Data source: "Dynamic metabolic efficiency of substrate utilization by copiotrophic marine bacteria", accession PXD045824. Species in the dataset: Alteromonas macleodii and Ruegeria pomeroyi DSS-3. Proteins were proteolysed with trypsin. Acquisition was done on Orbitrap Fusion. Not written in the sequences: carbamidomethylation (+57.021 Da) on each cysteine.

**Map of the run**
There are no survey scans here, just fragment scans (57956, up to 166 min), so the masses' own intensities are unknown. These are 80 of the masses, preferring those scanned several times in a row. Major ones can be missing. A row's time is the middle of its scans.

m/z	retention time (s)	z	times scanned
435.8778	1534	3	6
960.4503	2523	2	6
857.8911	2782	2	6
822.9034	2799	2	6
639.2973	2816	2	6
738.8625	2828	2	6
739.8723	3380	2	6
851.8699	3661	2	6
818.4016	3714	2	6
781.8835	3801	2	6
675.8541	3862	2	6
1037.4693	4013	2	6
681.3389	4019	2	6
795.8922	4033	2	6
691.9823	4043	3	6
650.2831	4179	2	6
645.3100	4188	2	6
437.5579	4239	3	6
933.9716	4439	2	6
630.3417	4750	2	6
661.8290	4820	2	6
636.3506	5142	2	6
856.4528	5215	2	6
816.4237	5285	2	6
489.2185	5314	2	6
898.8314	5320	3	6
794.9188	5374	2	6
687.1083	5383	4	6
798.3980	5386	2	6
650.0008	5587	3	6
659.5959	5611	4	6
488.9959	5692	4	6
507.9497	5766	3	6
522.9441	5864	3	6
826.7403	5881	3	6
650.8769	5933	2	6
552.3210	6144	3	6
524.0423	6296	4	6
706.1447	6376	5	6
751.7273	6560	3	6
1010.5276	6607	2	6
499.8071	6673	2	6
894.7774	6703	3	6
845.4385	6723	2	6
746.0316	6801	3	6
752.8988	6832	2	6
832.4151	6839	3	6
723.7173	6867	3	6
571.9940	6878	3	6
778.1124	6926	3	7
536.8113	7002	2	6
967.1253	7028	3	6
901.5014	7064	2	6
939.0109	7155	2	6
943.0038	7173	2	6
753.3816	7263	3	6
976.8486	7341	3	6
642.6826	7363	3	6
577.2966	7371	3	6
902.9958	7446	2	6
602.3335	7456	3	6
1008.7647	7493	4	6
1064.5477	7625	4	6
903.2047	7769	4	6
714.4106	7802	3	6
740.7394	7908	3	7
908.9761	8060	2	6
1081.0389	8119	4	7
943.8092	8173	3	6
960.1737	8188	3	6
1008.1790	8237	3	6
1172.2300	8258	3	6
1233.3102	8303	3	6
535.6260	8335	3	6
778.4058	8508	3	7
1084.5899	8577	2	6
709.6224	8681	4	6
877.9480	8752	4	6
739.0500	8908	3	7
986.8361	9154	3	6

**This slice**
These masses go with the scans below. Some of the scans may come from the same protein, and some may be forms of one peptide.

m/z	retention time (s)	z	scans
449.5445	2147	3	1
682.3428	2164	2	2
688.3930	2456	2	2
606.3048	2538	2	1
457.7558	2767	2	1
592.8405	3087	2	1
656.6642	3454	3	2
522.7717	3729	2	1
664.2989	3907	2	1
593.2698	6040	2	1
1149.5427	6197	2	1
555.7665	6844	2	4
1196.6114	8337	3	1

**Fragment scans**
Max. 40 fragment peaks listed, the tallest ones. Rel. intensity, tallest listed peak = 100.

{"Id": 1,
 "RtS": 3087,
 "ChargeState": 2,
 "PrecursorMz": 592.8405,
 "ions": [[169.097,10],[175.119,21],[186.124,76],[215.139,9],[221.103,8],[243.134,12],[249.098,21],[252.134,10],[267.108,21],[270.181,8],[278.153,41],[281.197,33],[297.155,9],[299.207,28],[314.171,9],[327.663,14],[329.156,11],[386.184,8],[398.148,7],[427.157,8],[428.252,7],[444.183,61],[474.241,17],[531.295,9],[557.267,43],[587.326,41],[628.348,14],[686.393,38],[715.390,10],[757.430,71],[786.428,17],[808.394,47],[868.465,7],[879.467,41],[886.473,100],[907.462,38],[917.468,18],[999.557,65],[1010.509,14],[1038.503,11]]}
What each peak is: 169.097 (b2-17), 175.119 (y1), 186.124 (b2), 215.139 (internal IE-28), 243.134 (internal IE), 281.197 (b3-18), 299.207 (b3), 314.171 (internal IEA), 428.252 (b4), 474.241 (y4), 587.326 (y5), 686.393 (y6), 757.430 (y7), 868.465 (y8-18), 886.473 (y8), 999.557 (y9)
Possible identities:
  GKIEAVINNAR, probability 0.99
Protein: DNA-3-methyladenine glycosylase I (tag, Q5LS69)
Likely co-fragmented peptide: RGDDLPPGVMK (2+), giving 278.153 (y2), 329.156 (b3), 444.183 (b4), 531.295 (y5), 557.267 (b5), 628.348 (y6), 808.394 (b8), 907.462 (b9), 1038.503 (b10)

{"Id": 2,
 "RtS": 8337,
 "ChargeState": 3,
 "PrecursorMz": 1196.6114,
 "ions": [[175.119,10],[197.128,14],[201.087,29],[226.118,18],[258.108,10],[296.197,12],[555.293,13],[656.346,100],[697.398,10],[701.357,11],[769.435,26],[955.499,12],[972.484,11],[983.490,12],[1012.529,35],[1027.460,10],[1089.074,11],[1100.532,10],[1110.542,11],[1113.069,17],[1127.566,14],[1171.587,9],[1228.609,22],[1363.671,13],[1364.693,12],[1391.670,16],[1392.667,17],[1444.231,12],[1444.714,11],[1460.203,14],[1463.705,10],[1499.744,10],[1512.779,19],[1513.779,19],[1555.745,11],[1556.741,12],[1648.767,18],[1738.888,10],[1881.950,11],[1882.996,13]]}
What each peak is: none made
Possible identities: not identified

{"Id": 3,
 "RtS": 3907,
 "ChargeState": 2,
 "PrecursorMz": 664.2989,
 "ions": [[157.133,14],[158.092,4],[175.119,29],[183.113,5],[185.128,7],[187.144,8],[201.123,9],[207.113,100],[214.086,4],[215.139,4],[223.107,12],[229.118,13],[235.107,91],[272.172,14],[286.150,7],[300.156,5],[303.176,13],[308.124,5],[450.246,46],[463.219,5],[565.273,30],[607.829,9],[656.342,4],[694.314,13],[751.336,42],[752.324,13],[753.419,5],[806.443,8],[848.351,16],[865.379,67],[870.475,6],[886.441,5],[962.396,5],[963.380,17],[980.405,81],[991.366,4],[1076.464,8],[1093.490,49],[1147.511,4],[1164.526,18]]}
What each peak is: 157.133 (internal AL-28), 158.092 (y1-17), 175.119 (y1), 185.128 (internal AL), 201.123 (internal LD-28), 207.113 (a2), 229.118 (internal LD), 235.107 (b2), 286.150 (y2-17), 300.156 (internal ALD), 303.176 (y2), 450.246 (y3), 463.219 (b4), 565.273 (y4), 694.314 (y5), 751.336 (y6), 848.351 (y7-17), 865.379 (y7), 962.396 (y8-18), 963.380 (y8-17), 980.405 (y8), 1076.464 (y9-17), 1093.490 (y9), 1164.526 (y10)
Possible identities:
  YALDNGEDFQR, probability 0.99
Protein: Thioredoxin SoxW (soxW, Q5LUR1)

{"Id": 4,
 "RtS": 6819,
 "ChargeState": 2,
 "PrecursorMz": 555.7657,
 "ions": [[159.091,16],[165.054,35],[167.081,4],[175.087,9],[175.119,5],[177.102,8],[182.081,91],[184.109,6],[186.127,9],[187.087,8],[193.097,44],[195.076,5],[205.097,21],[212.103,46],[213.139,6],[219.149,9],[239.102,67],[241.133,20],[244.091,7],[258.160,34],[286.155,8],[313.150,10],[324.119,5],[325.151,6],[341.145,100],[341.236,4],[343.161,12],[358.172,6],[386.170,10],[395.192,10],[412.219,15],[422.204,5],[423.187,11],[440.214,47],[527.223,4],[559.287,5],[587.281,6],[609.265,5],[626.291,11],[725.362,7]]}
What each peak is: 159.091 (W immonium), 182.081 (y1), 239.102 (y2), 258.160 (a2), 286.155 (b2), 325.151 (internal NEV-18), 341.145 (internal PNE), 343.161 (internal NEV), 386.170 (y3), 440.214 (internal VPNE), 587.281 (internal PNEVF), 609.265 (b5-17), 626.291 (b5), 725.362 (b6)
Possible identities:
  WVPNEVFGY, probability 0.99
Protein: PA14 domain-containing protein (SPO3611, Q5LMF2)

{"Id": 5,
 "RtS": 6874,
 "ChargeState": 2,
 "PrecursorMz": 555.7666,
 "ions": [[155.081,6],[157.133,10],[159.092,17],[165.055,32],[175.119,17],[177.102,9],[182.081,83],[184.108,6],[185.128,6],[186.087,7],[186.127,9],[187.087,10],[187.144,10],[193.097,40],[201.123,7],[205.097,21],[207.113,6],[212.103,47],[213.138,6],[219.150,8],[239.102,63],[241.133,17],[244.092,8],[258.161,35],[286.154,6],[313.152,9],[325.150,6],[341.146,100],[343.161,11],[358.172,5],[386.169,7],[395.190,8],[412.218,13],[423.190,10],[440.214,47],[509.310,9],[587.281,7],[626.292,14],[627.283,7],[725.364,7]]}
The same precursor as scan 4. Shared peaks include scan 4's b2, b5, b6, y1, y2 and y3.
What each peak is: 159.092 (W immonium), 182.081 (y1), 239.102 (y2), 258.161 (a2), 286.154 (b2), 325.150 (internal NEV-18), 341.146 (internal PNE), 343.161 (internal NEV), 386.169 (y3), 440.214 (internal VPNE), 587.281 (internal PNEVF), 626.292 (b5), 725.364 (b6)
Possible identities:
  WVPNEVFGY, probability 0.99
Protein: PA14 domain-containing protein (SPO3611, Q5LMF2)

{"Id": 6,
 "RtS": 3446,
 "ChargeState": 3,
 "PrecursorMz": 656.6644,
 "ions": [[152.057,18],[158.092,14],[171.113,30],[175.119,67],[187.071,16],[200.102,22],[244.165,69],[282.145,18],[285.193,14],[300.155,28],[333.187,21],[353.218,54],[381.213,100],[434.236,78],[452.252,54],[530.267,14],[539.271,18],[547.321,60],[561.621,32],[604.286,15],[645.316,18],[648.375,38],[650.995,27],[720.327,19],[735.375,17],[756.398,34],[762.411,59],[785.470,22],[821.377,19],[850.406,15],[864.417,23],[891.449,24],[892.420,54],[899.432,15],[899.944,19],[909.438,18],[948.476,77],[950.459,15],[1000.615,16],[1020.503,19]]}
What each peak is: 158.092 (y1-17), 171.113 (b2), 175.119 (y1), 187.071 (internal GE), 333.187 (y3), 434.236 (y4), 530.267 (b10-18^2+), 539.271 (b10^2+), 547.321 (y5), 561.621 (y15^3+), 648.375 (y6), 650.995 (p-17^3+), 720.327 (b6), 762.411 (y7), 821.377 (b7), 864.417 (a8), 891.449 (y8), 892.420 (b8), 899.432 (y16^2+), 948.476 (y9), 1020.503 (b9)
Possible identities:
  GLDYRDTAKGENTLTSAR, probability 0.99
Protein: PA14 domain-containing protein (SPO3611, Q5LMF2)

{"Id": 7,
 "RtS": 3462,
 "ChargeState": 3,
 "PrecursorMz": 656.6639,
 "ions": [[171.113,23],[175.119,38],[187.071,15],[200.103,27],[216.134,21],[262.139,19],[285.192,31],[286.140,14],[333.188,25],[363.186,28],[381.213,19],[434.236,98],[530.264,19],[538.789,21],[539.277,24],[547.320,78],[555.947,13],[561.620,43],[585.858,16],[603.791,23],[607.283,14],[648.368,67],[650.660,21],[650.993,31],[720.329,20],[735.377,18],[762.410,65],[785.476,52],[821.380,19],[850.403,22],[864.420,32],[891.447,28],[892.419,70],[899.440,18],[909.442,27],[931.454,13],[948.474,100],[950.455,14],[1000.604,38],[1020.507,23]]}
Same precursor as scan 6 and at about the same time. The peaks in common include scan 6's y4, y5, y6, y7, y8, y9, y15^3+ and y16^2+.
What each peak is: 171.113 (b2), 175.119 (y1), 187.071 (internal GE), 286.140 (b3), 333.188 (y3), 434.236 (y4), 530.264 (b10-18^2+), 538.789 (y10^2+), 547.320 (y5), 561.620 (y15^3+), 603.791 (b11^2+), 648.368 (y6), 650.660 (p-18^3+), 650.993 (p-17^3+), 720.329 (b6), 762.410 (y7), 821.380 (b7), 864.420 (a8), 891.447 (y8), 892.419 (b8), 899.440 (y16^2+), 931.454 (y9-17), 948.474 (y9), 1020.507 (b9)
Possible identities:
  GLDYRDTAKGENTLTSAR, probability 0.99
Protein: PA14 domain-containing protein (SPO3611, Q5LMF2)

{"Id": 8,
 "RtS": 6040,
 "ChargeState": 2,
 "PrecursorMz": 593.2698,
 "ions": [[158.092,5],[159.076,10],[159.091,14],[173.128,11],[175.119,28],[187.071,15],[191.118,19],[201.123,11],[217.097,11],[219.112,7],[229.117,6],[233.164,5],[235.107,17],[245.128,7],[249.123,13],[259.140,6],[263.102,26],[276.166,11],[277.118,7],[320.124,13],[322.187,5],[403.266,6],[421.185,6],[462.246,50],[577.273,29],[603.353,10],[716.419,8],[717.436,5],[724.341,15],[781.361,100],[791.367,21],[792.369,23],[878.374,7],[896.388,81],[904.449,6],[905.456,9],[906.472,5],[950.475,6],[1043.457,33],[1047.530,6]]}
What each peak is: 158.092 (y1-17), 159.091 (W immonium), 175.119 (y1), 191.118 (internal AF-28), 219.112 (internal AF), 235.107 (internal FD-28), 259.140 (y2-17), 263.102 (internal FD), 276.166 (y2), 320.124 (internal FDG), 462.246 (y3), 577.273 (y4), 724.341 (y5), 781.361 (y6), 878.374 (y7-18), 896.388 (y7), 1043.457 (y8)
Possible identities:
  AAFDGFDWTR, probability 0.99
Protein: DNA-3-methyladenine glycosylase I (tag, Q5LS69)

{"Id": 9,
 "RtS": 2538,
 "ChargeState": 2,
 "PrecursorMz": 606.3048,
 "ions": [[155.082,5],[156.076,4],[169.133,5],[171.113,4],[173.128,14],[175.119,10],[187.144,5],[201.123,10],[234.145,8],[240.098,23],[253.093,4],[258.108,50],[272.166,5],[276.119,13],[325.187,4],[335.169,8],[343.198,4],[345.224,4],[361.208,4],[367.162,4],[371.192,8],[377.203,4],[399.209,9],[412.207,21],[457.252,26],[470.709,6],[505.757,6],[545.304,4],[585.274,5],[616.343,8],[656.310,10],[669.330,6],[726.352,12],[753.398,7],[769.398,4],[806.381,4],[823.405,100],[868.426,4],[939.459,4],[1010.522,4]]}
What each peak is: 155.082 (internal PG), 175.119 (y1), 258.108 (b3-18), 276.119 (b3), 335.169 (y6^2+), 367.162 (internal PGPD), 371.192 (b4-18), 412.207 (y8^2+), 457.252 (y4), 669.330 (y6), 726.352 (y7), 806.381 (y8-17), 823.405 (y8)
Possible identities:
  SSTIPGPDGQPR, probability 0.99
Protein: DNA-3-methyladenine glycosylase I (tag, Q5LS69)
Likely co-fragmented peptide: QGEVDHDTYIAADSHR (3+), giving 399.209 (y3), 585.274 (y5), 656.310 (y6), 769.398 (y7)

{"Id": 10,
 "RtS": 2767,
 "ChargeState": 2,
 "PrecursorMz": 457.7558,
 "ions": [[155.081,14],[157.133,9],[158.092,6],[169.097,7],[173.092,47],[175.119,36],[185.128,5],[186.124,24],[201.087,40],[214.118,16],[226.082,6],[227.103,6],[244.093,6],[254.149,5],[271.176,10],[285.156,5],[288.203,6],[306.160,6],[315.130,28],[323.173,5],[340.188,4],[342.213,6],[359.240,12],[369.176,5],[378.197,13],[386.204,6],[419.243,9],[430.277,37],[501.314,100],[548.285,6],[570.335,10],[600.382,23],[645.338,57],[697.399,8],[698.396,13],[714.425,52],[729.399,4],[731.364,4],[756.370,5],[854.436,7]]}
What each peak is: 157.133 (internal AI-28), 158.092 (y1-17), 173.092 (a2), 175.119 (y1), 185.128 (internal AI), 186.124 (internal NV-28), 201.087 (b2), 214.118 (internal NV), 226.082 (internal EN-18), 244.093 (internal EN), 271.176 (y2-17), 285.156 (internal NVA), 288.203 (y2), 315.130 (b3), 342.213 (y3-17), 359.240 (y3), 430.277 (y4), 501.314 (y5), 600.382 (y6), 697.399 (y7-17), 714.425 (y7)
Possible identities:
  AENVAAAIR, probability 0.99
Protein: PA14 domain-containing protein (SPO3611, Q5LMF2)

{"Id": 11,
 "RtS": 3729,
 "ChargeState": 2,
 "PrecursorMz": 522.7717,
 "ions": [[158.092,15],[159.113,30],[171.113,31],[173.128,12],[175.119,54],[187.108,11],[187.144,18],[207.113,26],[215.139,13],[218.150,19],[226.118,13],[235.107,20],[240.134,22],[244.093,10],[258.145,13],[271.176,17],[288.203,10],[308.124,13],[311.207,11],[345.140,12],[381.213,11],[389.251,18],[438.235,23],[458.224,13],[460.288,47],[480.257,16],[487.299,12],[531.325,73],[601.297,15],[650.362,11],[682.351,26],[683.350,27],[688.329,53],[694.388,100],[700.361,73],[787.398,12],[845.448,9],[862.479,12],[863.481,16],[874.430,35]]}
What each peak is: 171.113 (b2), 218.150 (y2), 240.134 (b3-18), 258.145 (b3), 308.124 (internal SYG), 381.213 (y3), 438.235 (y4), 601.297 (y5), 688.329 (y6), 787.398 (y7), 874.430 (y8)
Possible identities:
  GLSVSYGYAK, probability 0.99
Protein: PA14 domain-containing protein (SPO3611, Q5LMF2)
Likely co-fragmented peptide: AGDTLKNPAYAATLR (3+), giving 175.119 (y1), 244.093 (b3), 288.203 (y2), 345.140 (b4), 389.251 (y3), 458.224 (b5), 460.288 (y4), 531.325 (y5), 694.388 (y6), 700.361 (b7), 862.479 (y8)

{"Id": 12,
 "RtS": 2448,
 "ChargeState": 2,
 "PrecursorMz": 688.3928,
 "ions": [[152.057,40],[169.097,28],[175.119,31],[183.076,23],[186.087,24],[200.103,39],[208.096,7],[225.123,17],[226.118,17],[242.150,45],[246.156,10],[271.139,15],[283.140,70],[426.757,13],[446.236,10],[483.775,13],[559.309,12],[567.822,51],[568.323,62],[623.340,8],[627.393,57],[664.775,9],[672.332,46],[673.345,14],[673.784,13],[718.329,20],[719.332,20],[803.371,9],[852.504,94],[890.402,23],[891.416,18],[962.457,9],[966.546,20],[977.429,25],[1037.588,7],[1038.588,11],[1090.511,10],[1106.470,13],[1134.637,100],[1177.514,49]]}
What each peak is: 169.097 (internal PA), 175.119 (y1), 186.087 (internal AN), 225.123 (b2-17), 226.118 (internal QP), 242.150 (b2), 283.140 (internal PAN), 426.757 (y8^2+), 483.775 (y9^2+), 559.309 (y11-17^2+), 567.822 (y11^2+), 568.323 (y11^2+ 13C), 623.340 (y12-17^2+), 627.393 (y6), 852.504 (y8), 966.546 (y9), 1037.588 (y10), 1134.637 (y11)
Possible identities:
  LQPANPQPGGLKR, probability 0.99
Protein: PA14 domain-containing protein (SPO3611, Q5LMF2)
Likely co-fragmented peptide: AQAESSMPEAEAR (2+), giving 200.103 (b2), 246.156 (y2), 271.139 (b3), 446.236 (y4), 672.332 (y6), 803.371 (y7), 890.402 (y8), 977.429 (y9), 1106.470 (y10), 1177.514 (y11)

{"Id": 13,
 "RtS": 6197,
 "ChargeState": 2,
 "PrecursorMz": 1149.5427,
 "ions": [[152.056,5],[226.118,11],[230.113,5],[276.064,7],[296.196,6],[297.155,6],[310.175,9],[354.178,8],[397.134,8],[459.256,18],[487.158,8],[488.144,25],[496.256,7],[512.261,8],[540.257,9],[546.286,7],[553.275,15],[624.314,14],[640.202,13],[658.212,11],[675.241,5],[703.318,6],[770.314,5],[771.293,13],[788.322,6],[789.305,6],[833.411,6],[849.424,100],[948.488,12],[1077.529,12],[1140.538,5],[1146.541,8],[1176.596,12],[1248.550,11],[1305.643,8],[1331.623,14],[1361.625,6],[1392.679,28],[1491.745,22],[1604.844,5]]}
What each peak is: 226.118 (internal PQ), 230.113 (b2), 276.064 (internal CD), 297.155 (internal PQA), 310.175 (y2), 354.178 (internal PQAG), 487.158 (b4-18), 488.144 (b4-17), 496.256 (y3), 540.257 (internal PQAGW), 553.275 (y4), 624.314 (y5), 675.241 (b6-18), 703.318 (internal PQAGWY), 788.322 (b7-18), 789.305 (b7-17), 849.424 (y7), 948.488 (y8), 1077.529 (y9), 1140.538 (p-17^2+), 1176.596 (y10), 1305.643 (y11), 1392.679 (y12), 1491.745 (y13), 1604.844 (y14)
Possible identities:
  QTCDSTIVSEVEVPQAGWYK selected as M+1, probability 0.99
Protein: PA14 domain-containing protein (SPO3611, Q5LMF2)

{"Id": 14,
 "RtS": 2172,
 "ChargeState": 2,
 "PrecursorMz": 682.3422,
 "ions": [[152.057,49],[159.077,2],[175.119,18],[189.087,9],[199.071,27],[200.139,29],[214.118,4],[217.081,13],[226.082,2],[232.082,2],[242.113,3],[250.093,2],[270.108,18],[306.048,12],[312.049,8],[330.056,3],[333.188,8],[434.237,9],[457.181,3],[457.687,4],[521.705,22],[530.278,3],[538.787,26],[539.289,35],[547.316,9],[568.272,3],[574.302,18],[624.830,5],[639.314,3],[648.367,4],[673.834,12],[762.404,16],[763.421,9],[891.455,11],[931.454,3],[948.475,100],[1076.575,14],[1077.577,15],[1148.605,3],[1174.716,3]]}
Against scan 7, the neutral mass is about 604.30 Da lighter. Shared peaks include that scan's y3, y4, y5, y6, y7, y8, y9 and y10^2+. Shifted by that mass: that scan's b7 to 217.081 (b2 here).
What each peak is: 159.077 (internal SA), 175.119 (y1), 189.087 (a2), 199.071 (b2-18), 200.139 (internal AK), 217.081 (b2), 270.108 (b3-18), 333.188 (y3), 434.237 (y4), 530.278 (y10-17^2+), 538.787 (y10^2+), 539.289 (y10^2+ 13C), 547.316 (y5), 574.302 (y11^2+), 624.830 (y12^2+), 648.367 (y6), 673.834 (p-17^2+), 762.404 (y7), 891.455 (y8), 931.454 (y9-17), 948.475 (y9), 1076.575 (y10), 1077.577 (y10 13C)
Possible identities:
  DTAKGENTLTSAR, probability 0.99
Protein: PA14 domain-containing protein (SPO3611, Q5LMF2)

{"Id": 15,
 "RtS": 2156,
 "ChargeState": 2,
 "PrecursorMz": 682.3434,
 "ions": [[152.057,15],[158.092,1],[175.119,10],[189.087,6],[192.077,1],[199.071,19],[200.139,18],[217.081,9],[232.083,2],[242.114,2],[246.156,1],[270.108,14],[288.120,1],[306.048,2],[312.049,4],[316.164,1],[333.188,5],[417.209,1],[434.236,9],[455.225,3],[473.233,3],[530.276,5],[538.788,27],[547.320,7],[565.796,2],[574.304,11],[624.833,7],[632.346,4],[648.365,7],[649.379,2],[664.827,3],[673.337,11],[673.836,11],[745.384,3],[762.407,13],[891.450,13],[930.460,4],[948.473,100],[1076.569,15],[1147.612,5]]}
Same precursor as scan 14 and at about the same time. Recurring here: scan 14's y6, y7, y8, y9, y10, y10^2+, y11^2+ and y12^2+.
What each peak is: 158.092 (y1-17), 175.119 (y1), 189.087 (a2), 199.071 (b2-18), 200.139 (internal AK), 217.081 (b2), 246.156 (y2), 270.108 (b3-18), 288.120 (b3), 316.164 (y3-17), 333.188 (y3), 417.209 (y4-17), 434.236 (y4), 455.225 (b5-18), 473.233 (b5), 530.276 (y10-17^2+), 538.788 (y10^2+), 547.320 (y5), 565.796 (y11-17^2+), 574.304 (y11^2+), 624.833 (y12^2+), 648.365 (y6), 673.337 (p-18^2+), 673.836 (p-17^2+), 745.384 (y7-17), 762.407 (y7), 891.450 (y8), 930.460 (b9), 948.473 (y9), 1076.569 (y10), 1147.612 (y11)
Possible identities:
  DTAKGENTLTSAR, probability 0.99
Protein: PA14 domain-containing protein (SPO3611, Q5LMF2)

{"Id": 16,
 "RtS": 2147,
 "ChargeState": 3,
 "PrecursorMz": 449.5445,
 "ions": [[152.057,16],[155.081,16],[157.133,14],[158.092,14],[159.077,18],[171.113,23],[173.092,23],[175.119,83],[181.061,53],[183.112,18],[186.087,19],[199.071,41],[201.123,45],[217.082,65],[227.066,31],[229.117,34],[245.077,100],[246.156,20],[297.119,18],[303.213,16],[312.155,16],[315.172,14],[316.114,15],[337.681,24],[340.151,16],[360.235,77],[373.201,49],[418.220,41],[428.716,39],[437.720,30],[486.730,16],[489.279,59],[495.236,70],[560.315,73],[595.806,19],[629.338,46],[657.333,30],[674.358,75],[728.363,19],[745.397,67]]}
What each peak is: 158.092 (y1-17), 175.119 (y1), 186.087 (internal AN), 201.123 (internal DL-28), 217.082 (a2), 227.066 (b2-18), 229.117 (internal DL), 245.077 (b2), 303.213 (y2), 316.114 (internal DEA), 337.681 (y6^2+), 340.151 (b3-18), 360.235 (y3), 373.201 (y7^2+), 428.716 (y8-18^2+), 437.720 (y8^2+), 489.279 (y4), 495.236 (y9^2+), 560.315 (y5), 657.333 (y6-17), 674.358 (y6), 728.363 (y7-17), 745.397 (y7)
Possible identities:
  EDLDEANAEGKR, probability 0.99
Protein: Thioredoxin SoxW (soxW, Q5LUR1)

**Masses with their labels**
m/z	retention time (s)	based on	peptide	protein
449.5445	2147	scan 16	EDLDEANAEGKR	soxW
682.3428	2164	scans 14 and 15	DTAKGENTLTSAR	PA14 domain-containing protein (Q5LMF2)
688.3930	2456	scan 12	LQPANPQPGGLKR	PA14 domain-containing protein (Q5LMF2)
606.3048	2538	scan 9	SSTIPGPDGQPR	tag
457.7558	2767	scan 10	AENVAAAIR	PA14 domain-containing protein (Q5LMF2)
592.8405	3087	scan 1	GKIEAVINNAR	tag
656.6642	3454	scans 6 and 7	GLDYRDTAKGENTLTSAR	PA14 domain-containing protein (Q5LMF2)
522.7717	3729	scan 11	GLSVSYGYAK	PA14 domain-containing protein (Q5LMF2)
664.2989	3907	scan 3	YALDNGEDFQR	soxW
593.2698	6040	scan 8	AAFDGFDWTR	tag
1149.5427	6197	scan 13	QTCDSTIVSEVEVPQAGWYK selected as M+1	PA14 domain-containing protein (Q5LMF2)
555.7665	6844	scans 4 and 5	WVPNEVFGY	PA14 domain-containing protein (Q5LMF2)
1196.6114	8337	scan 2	unassigned	-

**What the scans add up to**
- Scans 1, 8 and 9: 3 peptides of DNA-3-methyladenine glycosylase I (tag, Q5LS69). These scans cover residues 2-13, 68-77 and 100-110 of its 202 residues.
- Scans 3 and 16: 2 peptides of Thioredoxin SoxW (soxW, Q5LUR1). These scans cover residues 41-52 and 166-176 of its 191 residues.
- Scans 4, 5, 6, 7, 10, 11, 12, 13, 14 and 15: 7 peptides of PA14 domain-containing protein (SPO3611, Q5LMF2). These scans cover residues 27-49, 76-102, 139-158 and 185-193 of its 193 residues.